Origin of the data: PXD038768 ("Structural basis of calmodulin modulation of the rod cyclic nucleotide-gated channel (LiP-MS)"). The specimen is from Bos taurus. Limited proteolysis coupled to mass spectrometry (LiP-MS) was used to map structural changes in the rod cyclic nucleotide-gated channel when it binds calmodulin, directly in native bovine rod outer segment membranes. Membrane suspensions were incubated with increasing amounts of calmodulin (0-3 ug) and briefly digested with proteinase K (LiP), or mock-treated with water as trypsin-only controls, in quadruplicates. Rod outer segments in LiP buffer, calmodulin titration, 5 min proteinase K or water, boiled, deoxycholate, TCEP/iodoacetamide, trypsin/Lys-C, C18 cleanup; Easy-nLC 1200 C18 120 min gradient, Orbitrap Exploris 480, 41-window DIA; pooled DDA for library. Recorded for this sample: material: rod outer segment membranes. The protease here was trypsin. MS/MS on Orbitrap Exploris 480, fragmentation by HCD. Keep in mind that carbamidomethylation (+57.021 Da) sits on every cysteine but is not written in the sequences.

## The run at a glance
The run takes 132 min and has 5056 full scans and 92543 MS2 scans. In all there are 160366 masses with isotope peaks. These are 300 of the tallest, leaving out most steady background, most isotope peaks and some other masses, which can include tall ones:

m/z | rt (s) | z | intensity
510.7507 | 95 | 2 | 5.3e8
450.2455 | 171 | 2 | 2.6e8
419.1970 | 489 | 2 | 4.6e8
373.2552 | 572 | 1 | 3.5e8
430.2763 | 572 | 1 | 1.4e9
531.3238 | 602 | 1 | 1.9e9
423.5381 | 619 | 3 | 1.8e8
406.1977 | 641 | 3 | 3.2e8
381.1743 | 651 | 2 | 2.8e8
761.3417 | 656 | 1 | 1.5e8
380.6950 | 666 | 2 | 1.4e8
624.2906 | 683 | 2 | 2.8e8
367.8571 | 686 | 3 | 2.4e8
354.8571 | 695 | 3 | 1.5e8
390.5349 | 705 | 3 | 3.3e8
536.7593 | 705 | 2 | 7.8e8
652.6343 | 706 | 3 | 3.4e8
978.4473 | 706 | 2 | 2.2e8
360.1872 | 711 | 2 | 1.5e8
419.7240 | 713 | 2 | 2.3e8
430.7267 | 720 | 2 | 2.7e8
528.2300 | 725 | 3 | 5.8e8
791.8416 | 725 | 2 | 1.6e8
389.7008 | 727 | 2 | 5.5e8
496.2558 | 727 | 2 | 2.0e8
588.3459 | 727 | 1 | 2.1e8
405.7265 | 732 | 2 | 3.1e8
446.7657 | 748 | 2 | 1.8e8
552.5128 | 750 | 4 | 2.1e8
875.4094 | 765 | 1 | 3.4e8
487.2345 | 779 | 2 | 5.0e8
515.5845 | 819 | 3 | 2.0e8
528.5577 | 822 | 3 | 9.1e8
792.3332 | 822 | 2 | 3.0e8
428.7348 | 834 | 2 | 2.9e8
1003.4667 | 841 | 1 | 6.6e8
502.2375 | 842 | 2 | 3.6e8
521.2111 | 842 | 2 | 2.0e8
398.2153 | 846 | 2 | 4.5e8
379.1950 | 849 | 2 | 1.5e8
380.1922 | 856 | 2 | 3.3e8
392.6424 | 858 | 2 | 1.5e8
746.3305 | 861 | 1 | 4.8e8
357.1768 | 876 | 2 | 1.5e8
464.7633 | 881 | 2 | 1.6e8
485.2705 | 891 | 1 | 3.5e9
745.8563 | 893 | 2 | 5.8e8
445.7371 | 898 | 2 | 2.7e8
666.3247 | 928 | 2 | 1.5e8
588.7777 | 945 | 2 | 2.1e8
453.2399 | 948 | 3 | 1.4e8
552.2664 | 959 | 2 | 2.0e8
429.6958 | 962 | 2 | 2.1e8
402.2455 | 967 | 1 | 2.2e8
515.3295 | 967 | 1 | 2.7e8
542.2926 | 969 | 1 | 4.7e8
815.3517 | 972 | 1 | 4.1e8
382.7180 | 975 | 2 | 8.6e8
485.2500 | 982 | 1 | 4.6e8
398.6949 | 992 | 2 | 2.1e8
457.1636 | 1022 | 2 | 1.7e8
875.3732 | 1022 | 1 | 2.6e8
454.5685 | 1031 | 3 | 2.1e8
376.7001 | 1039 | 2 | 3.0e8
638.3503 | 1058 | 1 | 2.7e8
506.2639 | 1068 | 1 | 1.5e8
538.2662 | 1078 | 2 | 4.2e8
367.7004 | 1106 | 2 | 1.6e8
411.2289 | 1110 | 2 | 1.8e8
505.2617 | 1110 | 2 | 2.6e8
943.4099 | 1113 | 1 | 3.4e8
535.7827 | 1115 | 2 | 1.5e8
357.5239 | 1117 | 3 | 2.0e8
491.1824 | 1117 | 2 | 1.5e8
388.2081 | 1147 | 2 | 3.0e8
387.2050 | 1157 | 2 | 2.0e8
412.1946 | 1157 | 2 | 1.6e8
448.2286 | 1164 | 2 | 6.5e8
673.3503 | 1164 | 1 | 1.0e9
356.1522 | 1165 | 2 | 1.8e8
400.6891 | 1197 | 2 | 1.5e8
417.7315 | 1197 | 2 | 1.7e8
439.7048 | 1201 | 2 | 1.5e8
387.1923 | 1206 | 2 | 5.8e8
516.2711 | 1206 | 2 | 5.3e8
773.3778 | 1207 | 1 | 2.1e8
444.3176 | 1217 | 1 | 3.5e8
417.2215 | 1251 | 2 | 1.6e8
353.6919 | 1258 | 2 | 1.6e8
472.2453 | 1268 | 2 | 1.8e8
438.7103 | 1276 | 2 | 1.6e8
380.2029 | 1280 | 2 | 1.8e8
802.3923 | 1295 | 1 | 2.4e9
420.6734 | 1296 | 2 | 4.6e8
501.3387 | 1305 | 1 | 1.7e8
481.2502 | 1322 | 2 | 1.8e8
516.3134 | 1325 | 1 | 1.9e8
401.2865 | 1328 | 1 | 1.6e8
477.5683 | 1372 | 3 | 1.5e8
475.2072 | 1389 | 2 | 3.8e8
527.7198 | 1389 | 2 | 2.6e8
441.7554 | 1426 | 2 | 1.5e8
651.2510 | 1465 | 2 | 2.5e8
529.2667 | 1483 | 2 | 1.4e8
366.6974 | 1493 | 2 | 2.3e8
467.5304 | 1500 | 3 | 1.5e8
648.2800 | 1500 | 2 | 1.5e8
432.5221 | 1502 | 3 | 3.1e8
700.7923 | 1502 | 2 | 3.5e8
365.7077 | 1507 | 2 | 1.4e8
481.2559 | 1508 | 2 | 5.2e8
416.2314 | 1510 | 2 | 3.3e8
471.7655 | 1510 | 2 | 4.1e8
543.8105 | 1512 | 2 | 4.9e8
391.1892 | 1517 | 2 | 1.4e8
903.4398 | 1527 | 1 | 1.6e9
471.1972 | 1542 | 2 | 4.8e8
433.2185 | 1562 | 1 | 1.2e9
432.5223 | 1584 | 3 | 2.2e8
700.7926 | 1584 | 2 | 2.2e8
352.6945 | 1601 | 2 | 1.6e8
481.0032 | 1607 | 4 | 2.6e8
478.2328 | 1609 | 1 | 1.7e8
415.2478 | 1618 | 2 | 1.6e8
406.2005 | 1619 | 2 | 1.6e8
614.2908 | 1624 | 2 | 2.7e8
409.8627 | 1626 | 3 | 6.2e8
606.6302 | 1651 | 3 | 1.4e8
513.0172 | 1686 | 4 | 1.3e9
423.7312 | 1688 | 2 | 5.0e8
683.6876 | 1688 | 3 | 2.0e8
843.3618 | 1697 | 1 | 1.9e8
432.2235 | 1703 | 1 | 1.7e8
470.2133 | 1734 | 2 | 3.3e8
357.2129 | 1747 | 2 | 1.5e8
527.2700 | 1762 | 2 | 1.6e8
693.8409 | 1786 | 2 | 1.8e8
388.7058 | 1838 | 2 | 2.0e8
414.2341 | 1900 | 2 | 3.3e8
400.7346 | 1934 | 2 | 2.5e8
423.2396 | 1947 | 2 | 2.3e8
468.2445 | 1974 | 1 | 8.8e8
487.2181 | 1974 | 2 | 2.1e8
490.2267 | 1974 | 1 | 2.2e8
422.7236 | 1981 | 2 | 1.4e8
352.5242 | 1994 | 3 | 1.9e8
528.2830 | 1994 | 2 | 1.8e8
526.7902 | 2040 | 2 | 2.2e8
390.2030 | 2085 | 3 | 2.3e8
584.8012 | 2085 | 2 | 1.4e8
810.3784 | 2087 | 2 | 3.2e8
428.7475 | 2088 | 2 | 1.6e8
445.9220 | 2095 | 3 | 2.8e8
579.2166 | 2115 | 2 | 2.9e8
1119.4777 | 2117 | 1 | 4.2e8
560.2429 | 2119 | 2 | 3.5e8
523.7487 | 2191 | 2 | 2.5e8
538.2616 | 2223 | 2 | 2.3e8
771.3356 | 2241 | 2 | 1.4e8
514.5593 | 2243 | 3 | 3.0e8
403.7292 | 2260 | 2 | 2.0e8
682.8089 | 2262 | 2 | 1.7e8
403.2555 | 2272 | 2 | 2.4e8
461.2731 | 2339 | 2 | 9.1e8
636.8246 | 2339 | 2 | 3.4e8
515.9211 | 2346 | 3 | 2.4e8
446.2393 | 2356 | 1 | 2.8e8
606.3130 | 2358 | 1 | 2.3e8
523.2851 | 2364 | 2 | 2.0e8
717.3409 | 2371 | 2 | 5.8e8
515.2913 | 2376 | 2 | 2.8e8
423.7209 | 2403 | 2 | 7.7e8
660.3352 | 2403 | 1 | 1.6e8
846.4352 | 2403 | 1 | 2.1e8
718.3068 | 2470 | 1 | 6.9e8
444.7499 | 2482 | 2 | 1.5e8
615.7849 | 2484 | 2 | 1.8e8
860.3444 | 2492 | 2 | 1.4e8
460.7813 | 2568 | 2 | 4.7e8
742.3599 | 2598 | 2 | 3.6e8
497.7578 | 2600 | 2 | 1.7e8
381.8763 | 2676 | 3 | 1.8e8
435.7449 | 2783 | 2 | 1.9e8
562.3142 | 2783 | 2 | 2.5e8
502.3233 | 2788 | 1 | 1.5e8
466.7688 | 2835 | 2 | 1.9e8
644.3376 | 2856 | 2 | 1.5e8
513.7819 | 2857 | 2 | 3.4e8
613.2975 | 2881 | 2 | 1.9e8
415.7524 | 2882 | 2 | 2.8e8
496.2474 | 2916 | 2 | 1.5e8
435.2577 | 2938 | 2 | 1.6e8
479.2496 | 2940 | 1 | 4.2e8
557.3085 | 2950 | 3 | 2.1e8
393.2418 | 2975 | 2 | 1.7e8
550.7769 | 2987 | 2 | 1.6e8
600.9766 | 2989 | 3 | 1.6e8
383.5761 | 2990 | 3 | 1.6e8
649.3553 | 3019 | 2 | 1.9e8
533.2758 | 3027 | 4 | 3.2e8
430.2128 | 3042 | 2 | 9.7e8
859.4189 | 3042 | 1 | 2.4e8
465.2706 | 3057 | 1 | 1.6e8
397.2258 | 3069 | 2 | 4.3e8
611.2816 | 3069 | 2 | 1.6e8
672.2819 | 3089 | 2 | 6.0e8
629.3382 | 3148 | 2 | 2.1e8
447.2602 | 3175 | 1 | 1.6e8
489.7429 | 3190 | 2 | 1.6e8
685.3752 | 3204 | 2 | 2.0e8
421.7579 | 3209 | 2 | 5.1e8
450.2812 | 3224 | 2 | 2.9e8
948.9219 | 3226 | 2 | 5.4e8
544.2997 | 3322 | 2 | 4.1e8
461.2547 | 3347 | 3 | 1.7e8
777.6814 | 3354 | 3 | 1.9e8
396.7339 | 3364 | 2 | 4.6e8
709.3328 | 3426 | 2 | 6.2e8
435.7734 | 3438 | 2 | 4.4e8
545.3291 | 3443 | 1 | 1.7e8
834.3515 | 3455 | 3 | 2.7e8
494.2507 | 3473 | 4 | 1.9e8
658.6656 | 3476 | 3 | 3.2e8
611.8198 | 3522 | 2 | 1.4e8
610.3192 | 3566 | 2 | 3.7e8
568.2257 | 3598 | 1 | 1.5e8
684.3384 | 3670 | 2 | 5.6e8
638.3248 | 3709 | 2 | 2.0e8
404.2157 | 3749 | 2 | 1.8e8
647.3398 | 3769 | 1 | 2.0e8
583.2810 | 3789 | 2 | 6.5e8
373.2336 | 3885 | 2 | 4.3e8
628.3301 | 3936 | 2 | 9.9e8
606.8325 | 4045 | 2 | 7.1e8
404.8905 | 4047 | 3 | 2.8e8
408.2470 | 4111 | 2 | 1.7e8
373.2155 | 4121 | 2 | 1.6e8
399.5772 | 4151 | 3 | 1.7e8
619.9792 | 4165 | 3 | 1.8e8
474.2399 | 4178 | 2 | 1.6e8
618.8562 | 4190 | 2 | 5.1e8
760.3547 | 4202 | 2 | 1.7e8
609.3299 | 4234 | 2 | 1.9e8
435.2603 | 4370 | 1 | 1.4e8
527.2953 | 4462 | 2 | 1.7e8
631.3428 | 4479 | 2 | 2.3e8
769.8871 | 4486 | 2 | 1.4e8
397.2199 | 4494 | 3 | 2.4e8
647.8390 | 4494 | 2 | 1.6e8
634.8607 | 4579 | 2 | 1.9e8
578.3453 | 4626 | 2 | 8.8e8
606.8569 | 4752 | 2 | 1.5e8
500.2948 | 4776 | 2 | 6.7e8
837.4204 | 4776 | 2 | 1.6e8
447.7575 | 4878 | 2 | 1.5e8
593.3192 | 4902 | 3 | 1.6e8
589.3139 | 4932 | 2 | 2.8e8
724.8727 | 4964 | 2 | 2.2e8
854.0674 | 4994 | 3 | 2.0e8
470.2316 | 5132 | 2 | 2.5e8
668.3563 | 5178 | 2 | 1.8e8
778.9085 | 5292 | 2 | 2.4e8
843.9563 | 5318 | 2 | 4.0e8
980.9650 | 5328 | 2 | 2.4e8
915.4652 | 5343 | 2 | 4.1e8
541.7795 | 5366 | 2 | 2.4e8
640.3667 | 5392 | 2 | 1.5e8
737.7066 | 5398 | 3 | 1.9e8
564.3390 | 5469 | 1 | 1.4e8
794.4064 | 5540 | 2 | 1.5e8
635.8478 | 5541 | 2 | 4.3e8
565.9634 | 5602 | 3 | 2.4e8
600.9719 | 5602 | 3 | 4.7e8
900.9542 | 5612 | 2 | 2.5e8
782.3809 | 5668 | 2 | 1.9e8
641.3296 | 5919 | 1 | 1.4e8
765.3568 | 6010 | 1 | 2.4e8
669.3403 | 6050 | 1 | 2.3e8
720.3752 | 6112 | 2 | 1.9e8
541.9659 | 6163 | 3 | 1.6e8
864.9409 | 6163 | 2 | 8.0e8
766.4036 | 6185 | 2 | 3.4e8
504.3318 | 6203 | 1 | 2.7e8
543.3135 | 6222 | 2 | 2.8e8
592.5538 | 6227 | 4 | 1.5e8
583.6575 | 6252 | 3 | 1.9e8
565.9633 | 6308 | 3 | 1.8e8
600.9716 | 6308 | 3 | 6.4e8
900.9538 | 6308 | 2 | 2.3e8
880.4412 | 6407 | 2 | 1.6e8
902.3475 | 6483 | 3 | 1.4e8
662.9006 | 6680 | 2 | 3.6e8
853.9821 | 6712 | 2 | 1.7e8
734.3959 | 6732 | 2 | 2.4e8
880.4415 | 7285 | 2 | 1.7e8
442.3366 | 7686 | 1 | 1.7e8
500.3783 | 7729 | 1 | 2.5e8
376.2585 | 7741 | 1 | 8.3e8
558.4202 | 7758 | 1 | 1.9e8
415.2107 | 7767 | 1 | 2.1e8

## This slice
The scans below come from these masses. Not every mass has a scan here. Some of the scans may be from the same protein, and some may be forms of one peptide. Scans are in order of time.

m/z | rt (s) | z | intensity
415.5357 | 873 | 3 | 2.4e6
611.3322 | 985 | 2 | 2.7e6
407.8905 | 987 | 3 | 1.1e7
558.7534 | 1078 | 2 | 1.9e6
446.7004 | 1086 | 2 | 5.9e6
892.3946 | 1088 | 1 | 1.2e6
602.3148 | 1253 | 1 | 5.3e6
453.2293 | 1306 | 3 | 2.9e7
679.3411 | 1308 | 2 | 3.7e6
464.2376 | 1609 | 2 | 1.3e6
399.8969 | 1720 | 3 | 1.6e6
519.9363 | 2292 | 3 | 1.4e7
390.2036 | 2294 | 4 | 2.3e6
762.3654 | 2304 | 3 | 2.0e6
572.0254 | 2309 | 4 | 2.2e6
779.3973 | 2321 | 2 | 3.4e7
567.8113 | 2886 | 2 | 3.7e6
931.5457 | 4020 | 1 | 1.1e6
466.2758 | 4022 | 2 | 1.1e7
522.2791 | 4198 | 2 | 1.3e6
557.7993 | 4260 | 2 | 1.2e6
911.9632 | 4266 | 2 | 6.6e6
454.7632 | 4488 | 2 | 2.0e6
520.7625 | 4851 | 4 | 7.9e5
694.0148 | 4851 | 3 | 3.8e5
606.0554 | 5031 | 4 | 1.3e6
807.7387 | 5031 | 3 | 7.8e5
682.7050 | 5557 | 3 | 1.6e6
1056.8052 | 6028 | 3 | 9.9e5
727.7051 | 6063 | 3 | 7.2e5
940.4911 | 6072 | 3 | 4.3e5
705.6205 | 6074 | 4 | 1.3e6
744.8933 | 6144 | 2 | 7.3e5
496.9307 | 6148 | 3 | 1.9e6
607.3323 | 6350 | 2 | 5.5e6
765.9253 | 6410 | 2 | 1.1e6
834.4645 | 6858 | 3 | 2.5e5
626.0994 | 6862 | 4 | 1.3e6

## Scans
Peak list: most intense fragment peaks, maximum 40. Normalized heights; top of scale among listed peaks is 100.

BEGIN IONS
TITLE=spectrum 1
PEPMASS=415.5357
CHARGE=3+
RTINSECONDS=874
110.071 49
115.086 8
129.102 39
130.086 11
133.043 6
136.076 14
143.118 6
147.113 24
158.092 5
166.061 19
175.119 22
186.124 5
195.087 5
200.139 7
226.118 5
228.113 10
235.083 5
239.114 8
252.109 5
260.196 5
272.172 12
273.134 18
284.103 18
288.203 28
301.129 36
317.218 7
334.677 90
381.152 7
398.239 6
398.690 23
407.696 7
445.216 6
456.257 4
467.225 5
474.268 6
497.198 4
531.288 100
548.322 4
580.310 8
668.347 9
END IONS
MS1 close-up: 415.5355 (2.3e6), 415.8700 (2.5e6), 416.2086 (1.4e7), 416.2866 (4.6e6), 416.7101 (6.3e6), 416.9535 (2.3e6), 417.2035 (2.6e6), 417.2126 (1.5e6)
Peak annotations: 147.113 is y1, 548.322 is y4, 239.114 is b2, 497.198 is b4, 129.102 is y1-H2O, 130.086 is y1-NH3, 531.288 is y4-NH3, 110.071 is imm(H), 133.043 is imm(C(cam))
Likeliest peptide: THEEEACLKK 60%; else something unlisted 40%

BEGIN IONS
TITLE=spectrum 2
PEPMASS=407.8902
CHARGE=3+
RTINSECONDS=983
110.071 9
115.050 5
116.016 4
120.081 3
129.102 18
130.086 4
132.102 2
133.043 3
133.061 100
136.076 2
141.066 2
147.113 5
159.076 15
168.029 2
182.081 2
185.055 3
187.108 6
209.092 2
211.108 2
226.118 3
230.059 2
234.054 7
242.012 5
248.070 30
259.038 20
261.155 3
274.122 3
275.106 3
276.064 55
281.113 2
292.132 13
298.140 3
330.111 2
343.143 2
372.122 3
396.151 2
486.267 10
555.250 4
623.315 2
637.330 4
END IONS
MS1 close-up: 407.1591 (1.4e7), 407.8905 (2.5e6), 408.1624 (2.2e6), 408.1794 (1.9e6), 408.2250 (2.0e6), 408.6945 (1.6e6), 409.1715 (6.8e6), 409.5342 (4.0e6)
Peak annotations: 147.113 is y1, 261.155 is y2, 486.267 is y4, 637.330 is b5, 129.102 is y1-H2O, 130.086 is y1-NH3, 110.071 is imm(H)
Likeliest peptide: LKEEHVPQNK 75%; else something unlisted 25%

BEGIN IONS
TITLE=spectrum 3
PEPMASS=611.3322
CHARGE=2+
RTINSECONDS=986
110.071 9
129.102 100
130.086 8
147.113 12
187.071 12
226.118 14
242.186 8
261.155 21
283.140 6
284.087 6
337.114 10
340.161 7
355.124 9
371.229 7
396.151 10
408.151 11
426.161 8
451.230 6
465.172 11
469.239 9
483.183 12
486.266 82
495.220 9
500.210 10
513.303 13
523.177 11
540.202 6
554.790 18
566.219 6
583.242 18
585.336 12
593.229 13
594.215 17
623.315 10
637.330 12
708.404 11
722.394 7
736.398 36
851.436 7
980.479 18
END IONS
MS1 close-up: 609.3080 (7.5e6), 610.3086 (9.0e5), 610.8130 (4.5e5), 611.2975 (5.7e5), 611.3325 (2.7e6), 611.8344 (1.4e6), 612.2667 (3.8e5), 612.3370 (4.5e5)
Peak annotations: 147.113 is y1, 261.155 is y2, 486.266 is y4, 585.336 is y5, 722.394 is y6, 851.436 is y7, 980.479 is y8, 554.790 is y9 2+, 242.186 is b2, 371.229 is b3, 637.330 is b5, 736.398 is b6, 129.102 is y1-H2O, 130.086 is y1-NH3, 469.239 is y4-NH3, 708.404 is a6, 226.118 is int. PQ, 340.161 is int. PQN, 396.151 is int. EEH, 495.220 is int. EEHV, 110.071 is imm(H)
Likeliest peptide: LKEEHVPQNK 99%

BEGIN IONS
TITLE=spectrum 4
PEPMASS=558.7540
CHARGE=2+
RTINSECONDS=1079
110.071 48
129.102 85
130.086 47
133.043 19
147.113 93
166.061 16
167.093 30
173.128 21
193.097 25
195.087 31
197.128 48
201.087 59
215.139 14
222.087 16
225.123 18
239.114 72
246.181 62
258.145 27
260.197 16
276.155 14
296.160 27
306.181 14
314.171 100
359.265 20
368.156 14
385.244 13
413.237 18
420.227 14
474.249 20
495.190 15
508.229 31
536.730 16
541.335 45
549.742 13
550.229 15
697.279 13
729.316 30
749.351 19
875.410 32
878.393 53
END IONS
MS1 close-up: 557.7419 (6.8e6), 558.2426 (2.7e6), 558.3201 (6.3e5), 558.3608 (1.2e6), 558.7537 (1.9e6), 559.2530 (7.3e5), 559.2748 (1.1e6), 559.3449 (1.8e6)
Peak annotations: 147.113 is y1, 260.197 is y2, 420.227 is y3, 749.351 is y6, 878.393 is y7, 508.229 is y8 2+, 239.114 is b2, 368.156 is b3, 697.279 is b6, 129.102 is y1-H2O, 130.086 is y1-NH3, 549.742 is p-H2O 2+, 110.071 is imm(H), 133.043 is imm(C(cam))
Likeliest peptide: THEEEACLK 99%

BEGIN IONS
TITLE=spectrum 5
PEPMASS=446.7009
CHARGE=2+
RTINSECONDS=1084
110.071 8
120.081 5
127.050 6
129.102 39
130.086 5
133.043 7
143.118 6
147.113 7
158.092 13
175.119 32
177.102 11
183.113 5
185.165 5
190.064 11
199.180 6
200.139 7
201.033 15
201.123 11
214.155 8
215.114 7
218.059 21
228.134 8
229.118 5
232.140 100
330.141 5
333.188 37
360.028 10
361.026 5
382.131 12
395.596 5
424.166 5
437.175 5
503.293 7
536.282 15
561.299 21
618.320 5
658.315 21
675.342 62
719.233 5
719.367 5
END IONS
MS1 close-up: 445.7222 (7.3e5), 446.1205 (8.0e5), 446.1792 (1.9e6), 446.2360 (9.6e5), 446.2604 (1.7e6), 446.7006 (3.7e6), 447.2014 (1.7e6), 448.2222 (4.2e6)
Peak annotations: 175.119 is y1, 333.188 is y3, 561.299 is y5, 675.342 is y6, 218.059 is b2, 158.092 is y1-NH3, 658.315 is y6-NH3, 190.064 is a2, 133.043 is imm(C(cam))
Likeliest peptide: GCNLDSAR 98%

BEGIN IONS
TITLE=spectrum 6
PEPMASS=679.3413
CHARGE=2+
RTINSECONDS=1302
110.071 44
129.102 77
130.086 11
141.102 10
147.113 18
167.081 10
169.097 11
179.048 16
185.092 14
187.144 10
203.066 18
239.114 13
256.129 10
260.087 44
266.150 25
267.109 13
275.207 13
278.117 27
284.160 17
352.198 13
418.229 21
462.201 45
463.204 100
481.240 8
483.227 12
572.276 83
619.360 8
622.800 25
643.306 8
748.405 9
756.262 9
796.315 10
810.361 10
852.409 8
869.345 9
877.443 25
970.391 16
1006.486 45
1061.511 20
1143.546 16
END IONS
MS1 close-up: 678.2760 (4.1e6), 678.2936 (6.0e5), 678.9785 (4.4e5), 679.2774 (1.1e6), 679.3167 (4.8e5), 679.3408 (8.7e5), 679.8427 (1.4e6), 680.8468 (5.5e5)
Peak annotations: 147.113 is y1, 275.207 is y2, 619.360 is y5, 748.405 is y6, 877.443 is y7, 1006.486 is y8, 1143.546 is y9, 572.276 is y9 2+, 622.800 is y10 2+, 352.198 is b3, 481.240 is b4, 810.361 is b7, 970.391 is b8, 129.102 is y1-H2O, 130.086 is y1-NH3, 187.144 is a2, 110.071 is imm(H)
Likeliest peptide: LTHEEEACLKK 99%

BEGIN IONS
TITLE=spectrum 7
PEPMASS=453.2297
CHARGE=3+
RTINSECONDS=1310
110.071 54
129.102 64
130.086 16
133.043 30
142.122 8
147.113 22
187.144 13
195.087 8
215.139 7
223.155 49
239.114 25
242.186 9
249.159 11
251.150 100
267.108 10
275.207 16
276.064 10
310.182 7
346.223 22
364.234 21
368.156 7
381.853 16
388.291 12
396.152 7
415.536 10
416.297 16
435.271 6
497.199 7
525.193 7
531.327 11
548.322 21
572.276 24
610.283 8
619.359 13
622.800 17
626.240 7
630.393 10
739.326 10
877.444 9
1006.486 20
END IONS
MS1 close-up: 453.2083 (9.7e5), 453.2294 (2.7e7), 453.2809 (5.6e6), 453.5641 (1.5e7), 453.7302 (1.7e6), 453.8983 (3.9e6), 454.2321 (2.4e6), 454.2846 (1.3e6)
Same neutral mass as scan 6, in a different charge state and at about the same time. The peaks in common include scan 6's y1, y2, y5, y7, y8, y9 2+ and y10 2+.
Peak annotations: 147.113 is y1, 275.207 is y2, 388.291 is y3, 548.322 is y4, 619.359 is y5, 310.182 is y5 2+, 877.444 is y7, 1006.486 is y8, 572.276 is y9 2+, 381.853 is y9 3+, 622.800 is y10 2+, 415.536 is y10 3+, 215.139 is b2, 610.283 is b5, 739.326 is b6, 129.102 is y1-H2O, 130.086 is y1-NH3, 187.144 is a2, 368.156 is int. THE, 396.152 is int. HEE, 497.199 is int. THEE, 525.193 is int. HEEE, 110.071 is imm(H), 133.043 is imm(C(cam))
Likeliest peptide: LTHEEEACLKK 99%

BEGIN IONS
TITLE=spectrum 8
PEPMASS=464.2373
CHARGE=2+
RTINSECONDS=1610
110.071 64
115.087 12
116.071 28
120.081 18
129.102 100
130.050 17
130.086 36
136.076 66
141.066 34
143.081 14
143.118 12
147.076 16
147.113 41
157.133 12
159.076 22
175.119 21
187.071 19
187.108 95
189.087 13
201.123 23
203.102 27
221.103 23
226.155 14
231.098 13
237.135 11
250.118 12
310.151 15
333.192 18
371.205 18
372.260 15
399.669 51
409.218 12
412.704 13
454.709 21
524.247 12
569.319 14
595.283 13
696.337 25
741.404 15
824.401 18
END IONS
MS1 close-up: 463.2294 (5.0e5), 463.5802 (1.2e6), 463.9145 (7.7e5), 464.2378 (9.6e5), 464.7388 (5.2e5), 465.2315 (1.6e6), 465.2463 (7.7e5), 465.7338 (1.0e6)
Peak annotations: 147.113 is y1, 333.192 is y2, 569.319 is y4, 741.404 is y6, 371.205 is y6 2+, 187.071 is b2, 595.283 is b6, 129.102 is y1-H2O, 130.086 is y1-NH3, 159.076 is a2, 310.151 is int. TAH, 409.218 is int. TAHV, 110.071 is imm(H)
Likeliest peptide: ADTAHVWK 99%

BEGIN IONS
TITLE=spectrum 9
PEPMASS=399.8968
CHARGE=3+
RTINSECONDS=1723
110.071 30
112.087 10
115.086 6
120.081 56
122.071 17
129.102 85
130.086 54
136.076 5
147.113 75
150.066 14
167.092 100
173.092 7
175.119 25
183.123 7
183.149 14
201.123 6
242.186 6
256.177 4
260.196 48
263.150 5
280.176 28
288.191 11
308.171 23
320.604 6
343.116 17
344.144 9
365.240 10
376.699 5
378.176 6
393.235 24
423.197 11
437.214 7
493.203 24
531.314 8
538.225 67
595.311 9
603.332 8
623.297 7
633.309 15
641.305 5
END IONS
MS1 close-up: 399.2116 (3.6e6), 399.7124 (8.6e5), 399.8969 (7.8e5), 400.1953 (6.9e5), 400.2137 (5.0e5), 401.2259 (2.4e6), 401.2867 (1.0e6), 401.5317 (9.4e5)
Peak annotations: 147.113 is y1, 260.196 is y2, 595.311 is y5, 256.177 is b2, 393.235 is b3, 129.102 is y1-H2O, 130.086 is y1-NH3, 242.186 is y2-H2O, 531.314 is y5-CH4SO, 120.081 is b2-NH3 2+, 365.240 is a3, 110.071 is imm(H), 112.087 is imm(R-NH3)
Likeliest peptide: RVHPISTM[Oxidation]IK 99%

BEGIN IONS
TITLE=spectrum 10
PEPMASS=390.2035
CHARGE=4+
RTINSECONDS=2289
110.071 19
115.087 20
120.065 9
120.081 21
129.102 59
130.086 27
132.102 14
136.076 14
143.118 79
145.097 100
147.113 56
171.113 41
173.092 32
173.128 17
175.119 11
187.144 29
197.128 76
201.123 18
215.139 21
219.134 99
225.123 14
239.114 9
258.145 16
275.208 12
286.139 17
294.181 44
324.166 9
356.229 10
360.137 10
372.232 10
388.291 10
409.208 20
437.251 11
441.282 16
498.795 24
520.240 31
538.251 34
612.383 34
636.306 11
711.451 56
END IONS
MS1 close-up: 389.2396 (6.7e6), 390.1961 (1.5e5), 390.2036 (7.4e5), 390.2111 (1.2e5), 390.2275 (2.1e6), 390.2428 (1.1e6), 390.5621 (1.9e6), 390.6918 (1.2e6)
Compared with scan 7, this peptide measures about 200.12 Da heavier. The peaks in common include scan 7's y1, y2 and y3.
Peak annotations: 147.113 is y1, 275.208 is y2, 388.291 is y3, 201.123 is b2, 129.102 is y1-H2O, 130.086 is y1-NH3, 173.128 is a2, 110.071 is imm(H)
Likeliest peptide: VTLTHEEEACLKK 90%

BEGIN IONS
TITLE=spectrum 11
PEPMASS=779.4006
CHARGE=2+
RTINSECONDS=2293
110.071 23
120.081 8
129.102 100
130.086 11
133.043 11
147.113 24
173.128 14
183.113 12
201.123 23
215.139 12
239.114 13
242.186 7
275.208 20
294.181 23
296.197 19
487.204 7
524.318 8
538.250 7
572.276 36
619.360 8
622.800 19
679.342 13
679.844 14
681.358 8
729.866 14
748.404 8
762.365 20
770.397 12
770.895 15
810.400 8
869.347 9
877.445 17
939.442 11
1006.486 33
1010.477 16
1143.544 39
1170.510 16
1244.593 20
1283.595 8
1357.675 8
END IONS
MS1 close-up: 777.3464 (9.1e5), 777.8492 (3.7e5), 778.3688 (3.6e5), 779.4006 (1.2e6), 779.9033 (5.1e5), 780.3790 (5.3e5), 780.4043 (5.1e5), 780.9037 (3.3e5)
The same neutral mass as scan 10, in a different charge state and at about the same time. The peaks in common include scan 10's b2, y1 and y2.
Peak annotations: 147.113 is y1, 275.208 is y2, 619.360 is y5, 748.404 is y6, 877.445 is y7, 1006.486 is y8, 1143.544 is y9, 572.276 is y9 2+, 1244.593 is y10, 622.800 is y10 2+, 1357.675 is y11, 679.342 is y11 2+, 729.866 is y12 2+, 201.123 is b2, 681.358 is b6, 810.400 is b7, 939.442 is b8, 1010.477 is b9, 1170.510 is b10, 1283.595 is b11, 129.102 is y1-H2O, 130.086 is y1-NH3, 183.113 is b2-H2O, 296.197 is b3-H2O, 173.128 is a2, 770.397 is p-H2O 2+, 215.139 is int. TL, 239.114 is int. TH, 242.186 is int. LK, 110.071 is imm(H), 133.043 is imm(C(cam)), 679.844 is y11 2+ isotope, 770.895 is p-H2O 2+ isotope
Likeliest peptide: VTLTHEEEACLKK 99%

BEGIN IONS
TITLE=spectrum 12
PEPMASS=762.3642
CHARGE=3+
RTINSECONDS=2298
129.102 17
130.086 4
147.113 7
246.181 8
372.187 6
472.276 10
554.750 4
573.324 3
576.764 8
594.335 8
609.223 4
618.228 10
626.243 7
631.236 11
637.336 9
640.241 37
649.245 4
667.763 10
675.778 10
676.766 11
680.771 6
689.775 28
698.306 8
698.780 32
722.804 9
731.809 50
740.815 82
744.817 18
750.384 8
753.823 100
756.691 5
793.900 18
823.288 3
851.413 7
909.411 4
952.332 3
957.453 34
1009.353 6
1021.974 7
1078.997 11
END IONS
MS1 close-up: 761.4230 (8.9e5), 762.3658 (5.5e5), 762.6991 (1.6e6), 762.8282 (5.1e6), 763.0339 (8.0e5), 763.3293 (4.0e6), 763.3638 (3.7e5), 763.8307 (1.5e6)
Peak annotations: 594.335 is y5, 637.336 is y11 2+, 750.384 is y13 2+, 793.900 is y14 2+, 851.413 is y15 2+, 957.453 is y17 2+, 1021.974 is y18 2+, 1078.997 is y19 2+, 372.187 is b3, 756.691 is p-NH3 3+
Likeliest peptide: KNEPDDSPEPAERPEPPQPR 90%

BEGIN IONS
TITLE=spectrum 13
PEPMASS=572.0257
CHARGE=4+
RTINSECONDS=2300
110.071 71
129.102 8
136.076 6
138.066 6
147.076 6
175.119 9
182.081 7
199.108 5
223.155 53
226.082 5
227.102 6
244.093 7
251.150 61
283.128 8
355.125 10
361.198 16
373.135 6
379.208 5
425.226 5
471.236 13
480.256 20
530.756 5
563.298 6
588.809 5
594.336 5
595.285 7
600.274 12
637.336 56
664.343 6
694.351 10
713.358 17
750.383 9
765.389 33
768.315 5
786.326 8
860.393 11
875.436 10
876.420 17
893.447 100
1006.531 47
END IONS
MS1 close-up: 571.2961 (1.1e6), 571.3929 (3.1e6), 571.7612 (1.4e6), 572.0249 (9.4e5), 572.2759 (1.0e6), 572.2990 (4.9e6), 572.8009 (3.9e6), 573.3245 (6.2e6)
Same neutral mass as scan 12, at another charge and at about the same time. Shared peaks include that scan's y5, y11 2+ and y13 2+.
Peak annotations: 175.119 is y1, 594.336 is y5, 588.809 is y10 2+, 637.336 is y11 2+, 425.226 is y11 3+, 750.383 is y13 2+, 786.326 is b7, 480.256 is y4-NH3, 768.315 is b7-H2O
Likeliest peptide: KNEPDDSPEPAERPEPPQPR 90%

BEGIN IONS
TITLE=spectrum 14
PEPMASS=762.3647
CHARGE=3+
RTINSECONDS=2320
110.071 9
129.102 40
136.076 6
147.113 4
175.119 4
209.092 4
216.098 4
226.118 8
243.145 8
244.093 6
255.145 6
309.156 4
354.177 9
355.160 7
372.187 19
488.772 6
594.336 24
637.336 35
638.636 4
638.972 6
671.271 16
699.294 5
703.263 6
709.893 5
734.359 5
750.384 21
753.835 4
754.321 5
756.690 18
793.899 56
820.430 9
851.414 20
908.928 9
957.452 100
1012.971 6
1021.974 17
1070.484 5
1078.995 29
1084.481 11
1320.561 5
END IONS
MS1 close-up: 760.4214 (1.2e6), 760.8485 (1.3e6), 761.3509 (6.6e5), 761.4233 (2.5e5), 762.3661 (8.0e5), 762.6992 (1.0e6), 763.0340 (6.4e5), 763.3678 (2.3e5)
Same neutral mass as scan 13, in a different charge state and at about the same time. Recurring here: that scan's y1, y5, y11 2+ and y13 2+.
Peak annotations: 175.119 is y1, 594.336 is y5, 820.430 is y7, 488.772 is y8 2+, 637.336 is y11 2+, 750.384 is y13 2+, 793.899 is y14 2+, 851.414 is y15 2+, 908.928 is y16 2+, 957.452 is y17 2+, 638.636 is y17 3+, 1021.974 is y18 2+, 1078.995 is y19 2+, 243.145 is b2, 372.187 is b3, 699.294 is b6, 255.145 is y2-NH3, 1012.971 is y18-H2O 2+, 1070.484 is y19-NH3 2+, 226.118 is b2-NH3, 354.177 is b3-H2O, 355.160 is b3-NH3, 756.690 is p-NH3 3+, 216.098 is int. NE-CO, 244.093 is int. NE, 638.972 is y17 3+ isotope
Likeliest peptide: KNEPDDSPEPAERPEPPQPR 99%

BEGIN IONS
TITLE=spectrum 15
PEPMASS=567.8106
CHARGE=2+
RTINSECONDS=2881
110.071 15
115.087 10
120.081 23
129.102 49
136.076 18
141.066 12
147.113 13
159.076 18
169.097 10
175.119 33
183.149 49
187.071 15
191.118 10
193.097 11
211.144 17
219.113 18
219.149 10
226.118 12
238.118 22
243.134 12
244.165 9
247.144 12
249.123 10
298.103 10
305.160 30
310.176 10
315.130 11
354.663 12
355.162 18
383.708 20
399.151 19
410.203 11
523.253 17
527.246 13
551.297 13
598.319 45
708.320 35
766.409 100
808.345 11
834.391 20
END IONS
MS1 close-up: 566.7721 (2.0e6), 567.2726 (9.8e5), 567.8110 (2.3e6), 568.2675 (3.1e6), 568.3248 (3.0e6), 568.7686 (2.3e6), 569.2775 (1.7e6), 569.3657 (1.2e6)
Peak annotations: 147.113 is y1, 244.165 is y2, 598.319 is y5, 766.409 is y7, 383.708 is y7 2+, 159.076 is b2, 129.102 is y1-H2O, 141.066 is b2-H2O, 238.118 is b3-H2O, 355.162 is int. PQE, 523.253 is int. PAPQE
Likeliest peptide: ASPLPAPQEPK 99%

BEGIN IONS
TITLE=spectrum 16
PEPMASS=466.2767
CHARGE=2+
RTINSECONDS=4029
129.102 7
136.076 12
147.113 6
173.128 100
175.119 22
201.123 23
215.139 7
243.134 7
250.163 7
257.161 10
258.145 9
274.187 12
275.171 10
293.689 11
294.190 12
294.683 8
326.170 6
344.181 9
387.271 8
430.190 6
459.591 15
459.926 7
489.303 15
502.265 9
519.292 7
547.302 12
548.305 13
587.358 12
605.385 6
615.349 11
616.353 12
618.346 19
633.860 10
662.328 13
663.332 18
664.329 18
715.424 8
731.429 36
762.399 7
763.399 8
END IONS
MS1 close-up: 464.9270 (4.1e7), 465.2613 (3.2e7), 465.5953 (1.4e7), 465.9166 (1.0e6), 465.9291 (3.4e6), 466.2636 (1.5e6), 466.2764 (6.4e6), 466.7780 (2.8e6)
Peak annotations: 147.113 is y1, 275.171 is y2, 489.303 is y4, 618.346 is y5, 731.429 is y6, 201.123 is b2, 129.102 is y1-H2O, 257.161 is y2-H2O, 258.145 is y2-NH3, 173.128 is a2, 326.170 is int. LET-H2O, 344.181 is int. LET
Likeliest peptide: SLLETLQK 90%

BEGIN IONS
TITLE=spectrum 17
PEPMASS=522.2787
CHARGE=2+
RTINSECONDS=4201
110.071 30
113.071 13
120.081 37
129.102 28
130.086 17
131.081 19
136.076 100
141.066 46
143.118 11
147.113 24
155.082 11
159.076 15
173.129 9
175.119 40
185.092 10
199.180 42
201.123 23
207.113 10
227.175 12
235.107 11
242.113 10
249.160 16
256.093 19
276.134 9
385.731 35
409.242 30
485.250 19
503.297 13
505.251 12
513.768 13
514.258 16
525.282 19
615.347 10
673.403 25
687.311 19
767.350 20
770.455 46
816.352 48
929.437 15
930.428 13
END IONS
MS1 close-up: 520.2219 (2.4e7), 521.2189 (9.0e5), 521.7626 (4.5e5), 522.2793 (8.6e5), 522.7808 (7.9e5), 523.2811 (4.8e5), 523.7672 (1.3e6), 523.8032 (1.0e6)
Peak annotations: 147.113 is y1, 503.297 is y4, 673.403 is y6, 770.455 is y7, 385.731 is y7 2+, 159.076 is b2, 129.102 is y1-H2O, 130.086 is y1-NH3, 141.066 is b2-H2O, 256.093 is b3-H2O, 131.081 is a2, 513.768 is p-NH3 2+, 525.282 is int. PGLWA
Likeliest peptide: GTDPGLWAVK 99%

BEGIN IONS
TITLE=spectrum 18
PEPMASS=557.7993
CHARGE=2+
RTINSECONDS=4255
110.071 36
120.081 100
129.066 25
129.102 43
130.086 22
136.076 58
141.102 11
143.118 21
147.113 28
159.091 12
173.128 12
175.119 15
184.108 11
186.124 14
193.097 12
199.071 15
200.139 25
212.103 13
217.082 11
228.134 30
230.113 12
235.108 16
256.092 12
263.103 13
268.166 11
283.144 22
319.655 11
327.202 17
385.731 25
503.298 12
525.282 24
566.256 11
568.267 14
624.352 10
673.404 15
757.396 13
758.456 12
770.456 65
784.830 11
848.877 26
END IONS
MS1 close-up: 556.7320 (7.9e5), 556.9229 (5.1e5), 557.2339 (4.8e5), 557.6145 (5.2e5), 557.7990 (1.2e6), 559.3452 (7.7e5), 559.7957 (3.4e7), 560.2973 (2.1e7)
Compared with scan 17, this peptide measures about 71.04 Da heavier. The peaks in common include that scan's y1, y4, y6, y7 and y7 2+. Shifted by that mass: scan 17's b2 to 230.113 (b3 here).
Peak annotations: 147.113 is y1, 503.298 is y4, 673.404 is y6, 770.456 is y7, 385.731 is y7 2+, 129.066 is b2, 230.113 is b3, 129.102 is y1-H2O, 130.086 is y1-NH3, 212.103 is b3-H2O, 268.166 is int. PGL, 525.282 is int. PGLWA, 624.352 is int. PGLWAV, 159.091 is imm(W)
Likeliest peptide: AGTDPGLWAVK 99%

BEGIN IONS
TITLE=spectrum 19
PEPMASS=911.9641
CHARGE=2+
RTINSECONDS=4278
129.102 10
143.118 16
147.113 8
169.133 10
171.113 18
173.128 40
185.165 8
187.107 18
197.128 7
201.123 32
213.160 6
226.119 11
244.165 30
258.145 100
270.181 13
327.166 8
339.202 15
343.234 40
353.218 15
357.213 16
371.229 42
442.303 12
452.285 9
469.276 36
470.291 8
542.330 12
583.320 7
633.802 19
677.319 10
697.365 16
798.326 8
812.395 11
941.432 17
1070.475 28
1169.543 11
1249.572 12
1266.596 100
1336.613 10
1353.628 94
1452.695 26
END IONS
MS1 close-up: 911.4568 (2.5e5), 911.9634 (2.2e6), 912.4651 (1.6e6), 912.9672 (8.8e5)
Peak annotations: 147.113 is y1, 244.165 is y2, 469.276 is y4, 583.320 is y5, 697.365 is y6, 812.395 is y7, 941.432 is y8, 1070.475 is y9, 1169.543 is y10, 1266.596 is y11, 633.802 is y11 2+, 1353.628 is y12, 677.319 is y12 2+, 1452.695 is y13, 201.123 is b2, 258.145 is b3, 371.229 is b4, 129.102 is y1-H2O, 1249.572 is y11-NH3, 353.218 is b4-H2O, 452.285 is b5-H2O, 173.128 is a2, 343.234 is a4, 143.118 is int. IG-CO, 169.133 is int. PV-CO, 171.113 is int. IG, 185.165 is int. LV-CO, 187.107 is int. VS, 197.128 is int. PV, 213.160 is int. LV, 226.119 is int. PQ, 270.181 is int. GLV, 357.213 is int. GLVS
Likeliest peptide: SIGLVSPVEEDNNPQPK 99%

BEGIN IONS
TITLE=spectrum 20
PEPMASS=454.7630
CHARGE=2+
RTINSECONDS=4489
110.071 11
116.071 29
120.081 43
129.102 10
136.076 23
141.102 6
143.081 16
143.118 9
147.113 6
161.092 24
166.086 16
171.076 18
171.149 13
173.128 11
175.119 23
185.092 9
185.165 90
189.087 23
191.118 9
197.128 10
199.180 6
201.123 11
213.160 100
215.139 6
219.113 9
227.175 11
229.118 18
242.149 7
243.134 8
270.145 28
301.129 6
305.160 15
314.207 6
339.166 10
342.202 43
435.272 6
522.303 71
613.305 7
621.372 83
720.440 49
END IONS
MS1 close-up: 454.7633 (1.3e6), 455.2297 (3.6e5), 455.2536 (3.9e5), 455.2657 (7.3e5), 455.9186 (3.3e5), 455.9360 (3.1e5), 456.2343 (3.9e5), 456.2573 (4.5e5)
Peak annotations: 175.119 is y1, 435.272 is y3, 522.303 is y4, 621.372 is y5, 720.440 is y6, 189.087 is b2, 305.160 is y2-NH3, 171.076 is b2-H2O, 270.145 is b3-H2O, 161.092 is a2, 173.128 is int. TV-CO, 201.123 is int. TV, 120.081 is imm(F)
Likeliest peptide: STVVSIFR 99%

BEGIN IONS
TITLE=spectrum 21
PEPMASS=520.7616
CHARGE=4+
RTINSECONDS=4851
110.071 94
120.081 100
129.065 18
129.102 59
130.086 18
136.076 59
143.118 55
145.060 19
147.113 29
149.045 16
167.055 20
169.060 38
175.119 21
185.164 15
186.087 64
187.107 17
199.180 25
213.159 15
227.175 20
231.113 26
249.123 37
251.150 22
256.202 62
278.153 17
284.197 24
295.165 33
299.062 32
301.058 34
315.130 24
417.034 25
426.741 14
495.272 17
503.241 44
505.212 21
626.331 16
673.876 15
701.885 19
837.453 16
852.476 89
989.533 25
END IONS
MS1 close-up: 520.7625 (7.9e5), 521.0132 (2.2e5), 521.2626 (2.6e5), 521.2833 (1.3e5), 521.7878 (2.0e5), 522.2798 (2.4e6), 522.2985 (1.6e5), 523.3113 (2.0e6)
Peak annotations: 147.113 is y1, 278.153 is y2, 852.476 is y7, 426.741 is y7 2+, 989.533 is y8, 495.272 is y8 2+, 701.885 is y13 2+, 186.087 is b2, 315.130 is b3, 129.102 is y1-H2O, 130.086 is y1-NH3, 169.060 is b2-NH3, 145.060 is int. SG, 185.164 is int. VI-CO, 187.107 is int. SV, 213.159 is int. VI, 251.150 is int. IH, 110.071 is imm(H), 120.081 is imm(F)
Likeliest peptide: GQEFESGGSVIHPLNLHMK 90%

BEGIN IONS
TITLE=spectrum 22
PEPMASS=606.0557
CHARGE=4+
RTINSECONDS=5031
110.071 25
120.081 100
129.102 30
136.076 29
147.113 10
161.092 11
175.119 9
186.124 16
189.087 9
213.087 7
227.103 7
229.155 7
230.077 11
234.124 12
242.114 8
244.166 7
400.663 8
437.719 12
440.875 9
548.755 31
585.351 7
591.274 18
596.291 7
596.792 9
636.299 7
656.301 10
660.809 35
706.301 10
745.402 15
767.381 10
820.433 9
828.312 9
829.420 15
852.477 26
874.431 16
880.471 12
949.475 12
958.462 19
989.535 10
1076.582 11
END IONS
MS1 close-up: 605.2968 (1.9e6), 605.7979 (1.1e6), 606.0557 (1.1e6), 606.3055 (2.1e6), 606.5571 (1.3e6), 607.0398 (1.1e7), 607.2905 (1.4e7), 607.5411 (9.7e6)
Against scan 21, the neutral mass is about 341.18 Da heavier. Shared peaks include that scan's y1, y7 and y8. Shifted by that mass: scan 21's b3 to 656.301 (b6 here).
Peak annotations: 147.113 is y1, 852.477 is y7, 989.535 is y8, 745.402 is y14 2+, 656.301 is b6, 129.102 is y1-H2O, 186.124 is a2, 110.071 is imm(H), 120.081 is imm(F)
Likeliest peptide: NVQGQEFESGGSVIHPLNLHMK 60%; else something unlisted 40%

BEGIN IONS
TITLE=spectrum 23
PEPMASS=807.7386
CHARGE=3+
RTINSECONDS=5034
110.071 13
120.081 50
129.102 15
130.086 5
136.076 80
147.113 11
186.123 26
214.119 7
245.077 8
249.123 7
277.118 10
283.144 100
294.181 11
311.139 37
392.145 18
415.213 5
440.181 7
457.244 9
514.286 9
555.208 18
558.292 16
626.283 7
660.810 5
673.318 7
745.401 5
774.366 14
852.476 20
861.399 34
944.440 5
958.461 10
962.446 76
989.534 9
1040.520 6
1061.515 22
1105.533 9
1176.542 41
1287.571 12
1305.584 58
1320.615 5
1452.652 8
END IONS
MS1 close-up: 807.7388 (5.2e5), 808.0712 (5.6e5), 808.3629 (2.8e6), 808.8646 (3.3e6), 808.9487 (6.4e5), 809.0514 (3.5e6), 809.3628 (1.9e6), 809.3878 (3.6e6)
Relative to scan 21, the neutral mass is about 341.18 Da heavier. The peaks in common include that scan's y1, y7 and y8.
Peak annotations: 147.113 is y1, 415.213 is y3, 852.476 is y7, 989.534 is y8, 745.401 is y14 2+, 1040.520 is y19 2+, 214.119 is b2, 129.102 is y1-H2O, 130.086 is y1-NH3, 186.123 is a2, 110.071 is imm(H), 120.081 is imm(F)
Likeliest peptide: NVQGQEFESGGSVIHPLNLHMK 90%

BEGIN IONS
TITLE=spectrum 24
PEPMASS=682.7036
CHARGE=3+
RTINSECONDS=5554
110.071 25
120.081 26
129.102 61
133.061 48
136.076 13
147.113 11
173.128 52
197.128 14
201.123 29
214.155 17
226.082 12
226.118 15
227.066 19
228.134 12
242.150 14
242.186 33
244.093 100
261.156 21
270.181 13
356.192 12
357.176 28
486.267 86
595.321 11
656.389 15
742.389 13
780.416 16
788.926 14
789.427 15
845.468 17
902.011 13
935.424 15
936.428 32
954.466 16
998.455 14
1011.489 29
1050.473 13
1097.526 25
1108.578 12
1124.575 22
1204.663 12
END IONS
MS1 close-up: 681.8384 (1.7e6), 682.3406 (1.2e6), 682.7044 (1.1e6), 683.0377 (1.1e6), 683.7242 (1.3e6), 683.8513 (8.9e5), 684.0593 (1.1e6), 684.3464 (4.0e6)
Relative to scan 3, the neutral mass is about 824.44 Da heavier. The peaks in common include scan 3's y1, y2 and y4.
Peak annotations: 147.113 is y1, 261.156 is y2, 486.267 is y4, 1108.578 is y9, 788.926 is y13 2+, 845.468 is y14 2+, 902.011 is y15 2+, 244.093 is b2, 357.176 is b3, 129.102 is y1-H2O, 780.416 is y13-NH3 2+, 226.082 is b2-H2O, 227.066 is b2-NH3, 356.192 is int. IQN, 110.071 is imm(H), 789.427 is y13 2+ isotope
Likeliest peptide: DQLIQNLLKEEHVPQNK 90%

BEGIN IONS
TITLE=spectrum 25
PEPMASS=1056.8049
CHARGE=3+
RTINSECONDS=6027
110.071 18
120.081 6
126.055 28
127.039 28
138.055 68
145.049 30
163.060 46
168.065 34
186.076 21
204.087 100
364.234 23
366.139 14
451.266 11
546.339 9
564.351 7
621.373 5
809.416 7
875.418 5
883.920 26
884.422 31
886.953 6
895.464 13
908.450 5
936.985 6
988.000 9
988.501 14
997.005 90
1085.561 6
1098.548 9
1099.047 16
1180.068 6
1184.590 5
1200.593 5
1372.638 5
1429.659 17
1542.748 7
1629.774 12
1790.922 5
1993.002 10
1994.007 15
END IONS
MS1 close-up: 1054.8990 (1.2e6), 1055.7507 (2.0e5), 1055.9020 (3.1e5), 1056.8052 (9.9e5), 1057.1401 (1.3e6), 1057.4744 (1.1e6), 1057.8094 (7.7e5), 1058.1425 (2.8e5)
Peak annotations: 364.234 is b3, 451.266 is b4, 564.351 is b5, 621.373 is b6, 908.450 is b9, 1184.590 is b11, 546.339 is b5-H2O, 138.055 is HexNAc fragment oxonium, 168.065 is HexNAc-2H2O oxonium, 186.076 is HexNAc-H2O oxonium, 204.087 is HexNAc oxonium, 366.139 is HexHexNAc oxonium, 895.464 is Y0 2+, 997.005 is Y1 2+, 1098.548 is Y2 2+, 1993.002 is Y1, 110.071 is imm(H), 120.081 is imm(F), 1099.047 is Y2 2+ isotope, 1994.007 is Y1 isotope
Likeliest peptide: LLHSLGGDDYLGLFN[Glycan:HexNAc2Hex6]R 90%

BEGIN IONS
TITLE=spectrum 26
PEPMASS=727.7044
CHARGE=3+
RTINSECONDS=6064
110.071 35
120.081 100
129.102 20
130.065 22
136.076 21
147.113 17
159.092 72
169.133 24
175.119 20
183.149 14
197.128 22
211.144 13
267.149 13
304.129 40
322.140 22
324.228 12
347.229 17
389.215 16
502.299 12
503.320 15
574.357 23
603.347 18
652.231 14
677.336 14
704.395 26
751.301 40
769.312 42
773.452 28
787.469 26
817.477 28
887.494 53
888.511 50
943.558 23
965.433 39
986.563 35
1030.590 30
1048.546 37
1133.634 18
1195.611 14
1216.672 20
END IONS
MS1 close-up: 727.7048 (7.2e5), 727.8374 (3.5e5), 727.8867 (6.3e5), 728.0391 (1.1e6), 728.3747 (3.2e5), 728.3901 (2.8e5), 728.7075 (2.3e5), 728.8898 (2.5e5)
Peak annotations: 147.113 is y1, 347.229 is y3, 503.320 is y5, 574.357 is y6, 787.469 is y8, 943.558 is y10, 1030.590 is y11, 1216.672 is y12, 769.312 is b8, 965.433 is b10, 129.102 is y1-H2O, 652.231 is b7-H2O, 751.301 is b8-H2O, 110.071 is imm(H), 159.092 is imm(W)
Likeliest peptide: GEHGDSSVPVWSGVNVAGVSLK 90%

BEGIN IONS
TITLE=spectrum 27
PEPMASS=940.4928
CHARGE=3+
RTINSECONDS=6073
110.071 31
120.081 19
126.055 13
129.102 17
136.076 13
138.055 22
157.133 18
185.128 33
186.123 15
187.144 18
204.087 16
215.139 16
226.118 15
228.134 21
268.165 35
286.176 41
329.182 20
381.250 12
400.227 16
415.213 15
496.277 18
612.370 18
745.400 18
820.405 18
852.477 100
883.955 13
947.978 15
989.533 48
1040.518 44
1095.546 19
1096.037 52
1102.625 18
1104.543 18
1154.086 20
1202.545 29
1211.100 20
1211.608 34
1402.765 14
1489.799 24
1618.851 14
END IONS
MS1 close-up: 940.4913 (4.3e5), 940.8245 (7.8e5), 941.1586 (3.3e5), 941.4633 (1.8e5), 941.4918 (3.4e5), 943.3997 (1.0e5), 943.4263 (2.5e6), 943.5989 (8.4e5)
Against scan 23, this peptide measures about 398.26 Da heavier. Shared peaks include that scan's y3, y7, y8, y14 2+ and y19 2+. Moved by the same mass: that scan's b2 to 612.370 (b6 here).
Peak annotations: 415.213 is y3, 852.477 is y7, 989.533 is y8, 1102.625 is y9, 1402.765 is y13, 1489.799 is y14, 745.400 is y14 2+, 1618.851 is y15, 947.978 is y17 2+, 1040.518 is y19 2+, 1104.543 is y20 2+, 1154.086 is y21 2+, 1211.100 is y22 2+, 185.128 is b2, 286.176 is b3, 612.370 is b6, 129.102 is y1-H2O, 1095.546 is y20-H2O 2+, 1096.037 is y20-NH3 2+, 268.165 is b3-H2O, 381.250 is b4-H2O, 496.277 is b5-NH3, 157.133 is a2, 187.144 is int. TL-CO, 215.139 is int. TL, 228.134 is int. LN, 329.182 is int. TLN, 110.071 is imm(H), 120.081 is imm(F), 1211.608 is y22 2+ isotope
Likeliest peptide: LATLNVQGQEFESGGSVIHPLNLHMK 99%

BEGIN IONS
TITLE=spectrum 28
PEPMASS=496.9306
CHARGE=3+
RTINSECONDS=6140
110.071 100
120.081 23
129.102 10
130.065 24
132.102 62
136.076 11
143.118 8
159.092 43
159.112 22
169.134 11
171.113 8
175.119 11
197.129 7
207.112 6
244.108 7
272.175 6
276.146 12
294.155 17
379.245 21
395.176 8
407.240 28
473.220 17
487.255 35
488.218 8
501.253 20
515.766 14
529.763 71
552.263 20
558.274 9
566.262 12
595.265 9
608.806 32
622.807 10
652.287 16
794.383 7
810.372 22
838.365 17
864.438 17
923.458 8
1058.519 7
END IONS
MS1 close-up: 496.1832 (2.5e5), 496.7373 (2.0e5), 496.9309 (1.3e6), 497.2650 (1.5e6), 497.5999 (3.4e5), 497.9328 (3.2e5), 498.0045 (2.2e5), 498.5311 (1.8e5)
Peak annotations: 132.102 is y1, 171.113 is b2, 407.240 is b4, 864.438 is b8, 501.253 is b9 2+, 1058.519 is b10, 529.763 is b10 2+, 622.807 is b11 2+, 143.118 is a2, 379.245 is a4, 244.108 is int. GW, 294.155 is int. GVH, 595.265 is int. PLSCH, 652.287 is int. PLSCHG, 110.071 is imm(H), 159.092 is imm(W)
Likeliest peptide: LGVHPLSCHGWIL 99%

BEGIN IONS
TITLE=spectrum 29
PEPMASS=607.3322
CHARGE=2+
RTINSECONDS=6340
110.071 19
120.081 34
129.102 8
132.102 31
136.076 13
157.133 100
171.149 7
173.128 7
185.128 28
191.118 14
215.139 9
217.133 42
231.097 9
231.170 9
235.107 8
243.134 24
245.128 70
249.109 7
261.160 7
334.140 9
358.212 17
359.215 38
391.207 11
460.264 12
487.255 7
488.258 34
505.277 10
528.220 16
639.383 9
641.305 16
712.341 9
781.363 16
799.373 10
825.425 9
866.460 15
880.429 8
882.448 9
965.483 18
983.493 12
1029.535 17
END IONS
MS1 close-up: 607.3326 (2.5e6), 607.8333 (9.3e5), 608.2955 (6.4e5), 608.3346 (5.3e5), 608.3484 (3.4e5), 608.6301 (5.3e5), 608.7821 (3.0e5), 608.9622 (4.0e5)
Peak annotations: 132.102 is y1, 231.170 is y2, 639.383 is y6, 1029.535 is y9, 185.128 is b2, 712.341 is b6, 825.425 is b7, 882.448 is b8, 983.493 is b9, 965.483 is b9-H2O, 157.133 is a2, 528.220 is int. NEFH, 110.071 is imm(H), 120.081 is imm(F)
Likeliest peptide: ALNEFHLGTVL 99%

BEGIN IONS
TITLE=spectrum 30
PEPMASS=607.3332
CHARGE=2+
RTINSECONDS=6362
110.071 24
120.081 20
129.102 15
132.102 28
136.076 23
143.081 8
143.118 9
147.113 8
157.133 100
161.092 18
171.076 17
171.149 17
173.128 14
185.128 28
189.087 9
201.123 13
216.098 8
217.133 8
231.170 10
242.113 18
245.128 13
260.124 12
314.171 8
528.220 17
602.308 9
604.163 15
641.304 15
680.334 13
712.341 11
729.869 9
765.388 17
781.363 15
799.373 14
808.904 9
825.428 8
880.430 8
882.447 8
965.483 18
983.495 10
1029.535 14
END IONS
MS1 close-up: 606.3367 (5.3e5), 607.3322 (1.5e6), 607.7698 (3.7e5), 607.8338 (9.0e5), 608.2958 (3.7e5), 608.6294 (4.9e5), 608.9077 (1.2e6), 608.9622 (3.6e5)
The same precursor as scan 29 and at about the same time. Recurring here: scan 29's b2, b6, b7, b8, b9, y1, y2 and y9.
Peak annotations: 132.102 is y1, 231.170 is y2, 1029.535 is y9, 185.128 is b2, 712.341 is b6, 825.428 is b7, 882.447 is b8, 983.495 is b9, 965.483 is b9-H2O, 157.133 is a2, 173.128 is int. TV-CO, 201.123 is int. TV, 528.220 is int. NEFH, 110.071 is imm(H), 120.081 is imm(F)
Likeliest peptide: ALNEFHLGTVL 99%

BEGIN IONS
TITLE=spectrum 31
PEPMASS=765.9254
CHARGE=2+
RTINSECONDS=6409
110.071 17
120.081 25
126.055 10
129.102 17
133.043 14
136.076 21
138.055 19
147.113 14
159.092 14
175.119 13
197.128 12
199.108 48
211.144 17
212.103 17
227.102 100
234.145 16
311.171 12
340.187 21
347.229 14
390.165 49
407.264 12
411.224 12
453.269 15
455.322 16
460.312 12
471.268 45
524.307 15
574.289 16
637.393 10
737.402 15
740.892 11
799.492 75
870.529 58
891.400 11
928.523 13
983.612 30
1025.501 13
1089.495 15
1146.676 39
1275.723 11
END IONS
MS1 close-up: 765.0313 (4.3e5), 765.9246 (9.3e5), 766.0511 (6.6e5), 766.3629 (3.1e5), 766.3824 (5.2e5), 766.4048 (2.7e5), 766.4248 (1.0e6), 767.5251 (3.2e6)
Peak annotations: 147.113 is y1, 234.145 is y2, 347.229 is y3, 460.312 is y4, 799.492 is y7, 870.529 is y8, 983.612 is y9, 1146.676 is y10, 1275.723 is y11, 129.102 is y1-H2O, 340.187 is int. PEI, 390.165 is int. PEY, 411.224 is int. LAPE, 453.269 is int. PEII, 574.289 is int. PEYLA, 136.076 is imm(Y)
Likeliest peptide: GTPEYLAPEIILSK 99%

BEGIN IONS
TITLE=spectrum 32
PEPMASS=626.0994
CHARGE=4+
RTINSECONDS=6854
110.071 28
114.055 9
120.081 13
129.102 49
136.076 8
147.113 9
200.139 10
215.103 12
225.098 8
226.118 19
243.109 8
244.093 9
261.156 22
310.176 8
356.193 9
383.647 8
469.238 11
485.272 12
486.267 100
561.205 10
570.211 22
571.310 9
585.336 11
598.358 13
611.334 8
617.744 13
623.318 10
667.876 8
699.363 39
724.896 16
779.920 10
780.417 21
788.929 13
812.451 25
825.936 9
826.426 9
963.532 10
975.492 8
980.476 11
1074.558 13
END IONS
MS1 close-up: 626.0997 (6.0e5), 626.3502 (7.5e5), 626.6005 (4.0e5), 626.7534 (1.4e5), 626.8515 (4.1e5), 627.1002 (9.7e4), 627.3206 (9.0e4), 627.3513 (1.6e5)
Against scan 24, this peptide measures about 455.28 Da heavier. The peaks in common include that scan's y1, y2, y4 and y13 2+. Moved by the same mass: that scan's b2 to 699.363 (b6 here), b3 to 812.451 (b7 here).
Peak annotations: 147.113 is y1, 261.156 is y2, 486.267 is y4, 585.336 is y5, 980.476 is y8, 611.334 is y10 2+, 667.876 is y11 2+, 724.896 is y12 2+, 788.929 is y13 2+, 114.055 is b1, 215.103 is b2, 571.310 is b5, 699.363 is b6, 812.451 is b7, 129.102 is y1-H2O, 469.238 is y4-NH3, 779.920 is y13-H2O 2+, 780.417 is y13-NH3 2+, 310.176 is b3-H2O, 226.118 is int. PQ, 243.109 is int. QN, 244.093 is int. DQ, 356.193 is int. IQN, 485.272 is int. LKDQ, 110.071 is imm(H)
Likeliest peptide: [Acetyl]-ATLKDQLIQNLLKEEHVPQNK 99%

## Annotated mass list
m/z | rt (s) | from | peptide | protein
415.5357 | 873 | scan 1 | THEEEACLKK (uncertain) | LDHA, if the peptide is right
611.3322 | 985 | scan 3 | LKEEHVPQNK | LDHA
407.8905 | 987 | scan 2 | LKEEHVPQNK (uncertain) | LDHA, if the peptide is right
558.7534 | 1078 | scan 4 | THEEEACLK | LDHA
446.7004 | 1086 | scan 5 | GCNLDSAR | LDHA (or a close relative)
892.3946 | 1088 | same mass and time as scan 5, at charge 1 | GCNLDSAR | LDHA (or a close relative)
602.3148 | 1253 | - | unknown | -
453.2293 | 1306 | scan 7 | LTHEEEACLKK | LDHA
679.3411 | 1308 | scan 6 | LTHEEEACLKK | LDHA
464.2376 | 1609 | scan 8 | ADTAHVWK | PCYOX1
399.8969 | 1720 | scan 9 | RVHPISTM[Oxidation]IK | LDHA
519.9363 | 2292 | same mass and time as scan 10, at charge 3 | VTLTHEEEACLKK | LDHA
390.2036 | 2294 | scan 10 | VTLTHEEEACLKK | LDHA
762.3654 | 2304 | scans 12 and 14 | KNEPDDSPEPAERPEPPQPR | TMX3
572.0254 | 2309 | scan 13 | KNEPDDSPEPAERPEPPQPR | TMX3
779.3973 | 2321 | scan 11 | VTLTHEEEACLKK | LDHA
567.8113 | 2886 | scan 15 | ASPLPAPQEPK | TMX3
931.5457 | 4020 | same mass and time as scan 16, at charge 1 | SLLETLQK | PCYOX1
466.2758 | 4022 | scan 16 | SLLETLQK | PCYOX1
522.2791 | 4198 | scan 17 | GTDPGLWAVK | PCYOX1
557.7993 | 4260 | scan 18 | AGTDPGLWAVK | PCYOX1
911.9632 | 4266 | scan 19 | SIGLVSPVEEDNNPQPK | PCYOX1
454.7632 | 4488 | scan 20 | STVVSIFR | TMX3
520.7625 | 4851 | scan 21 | GQEFESGGSVIHPLNLHMK | PCYOX1
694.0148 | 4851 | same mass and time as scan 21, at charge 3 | GQEFESGGSVIHPLNLHMK | PCYOX1
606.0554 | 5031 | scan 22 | NVQGQEFESGGSVIHPLNLHMK (uncertain) | PCYOX1, if the peptide is right
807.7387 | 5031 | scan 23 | NVQGQEFESGGSVIHPLNLHMK | PCYOX1
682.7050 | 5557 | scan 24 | DQLIQNLLKEEHVPQNK | LDHA
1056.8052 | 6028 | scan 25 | LLHSLGGDDYLGLFN[Glycan:HexNAc2Hex6]R | PCYOX1
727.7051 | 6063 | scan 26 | GEHGDSSVPVWSGVNVAGVSLK | LDHA
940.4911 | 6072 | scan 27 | LATLNVQGQEFESGGSVIHPLNLHMK | PCYOX1
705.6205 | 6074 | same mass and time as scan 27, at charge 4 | LATLNVQGQEFESGGSVIHPLNLHMK | PCYOX1
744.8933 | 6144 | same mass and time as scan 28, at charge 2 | LGVHPLSCHGWIL | LDHA
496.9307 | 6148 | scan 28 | LGVHPLSCHGWIL | LDHA
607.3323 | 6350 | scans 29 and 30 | ALNEFHLGTVL | PCYOX1
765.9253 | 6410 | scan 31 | GTPEYLAPEIILSK | PRKACB (or a close relative)
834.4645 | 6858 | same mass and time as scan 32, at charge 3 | [Acetyl]-ATLKDQLIQNLLKEEHVPQNK | LDHA
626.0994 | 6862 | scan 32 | [Acetyl]-ATLKDQLIQNLLKEEHVPQNK | LDHA

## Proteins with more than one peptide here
- Scans 3, 4, 5, 6, 7, 9, 10, 11, 24, 26, 28 and 32: 10 peptides of L-lactate dehydrogenase A chain (LDHA, P19858). These scans cover residues 2-22, 162-169, 178-212, 269-278 and 306-318 of its 332 residues. 1 of the peptides could also come from a close relative. Scans 1 and 2 may belong here too.
- Scans 8, 16, 17, 18, 19, 21, 23, 25, 27, 29 and 30: 10 peptides of Prenylcysteine oxidase 1 (PCYOX1, F1N2K1). These scans cover residues 78-103, 185-208, 244-254, 364-374 and 385-409 of its 508 residues. Scan 22 may belong here too.
- Scans 12, 13, 14, 15 and 20: 3 peptides of Protein disulfide-isomerase TMX3 (TMX3, A0AAF6DLF6). These scans cover residues 372-379, 421-440 and 443-453 of its 461 residues.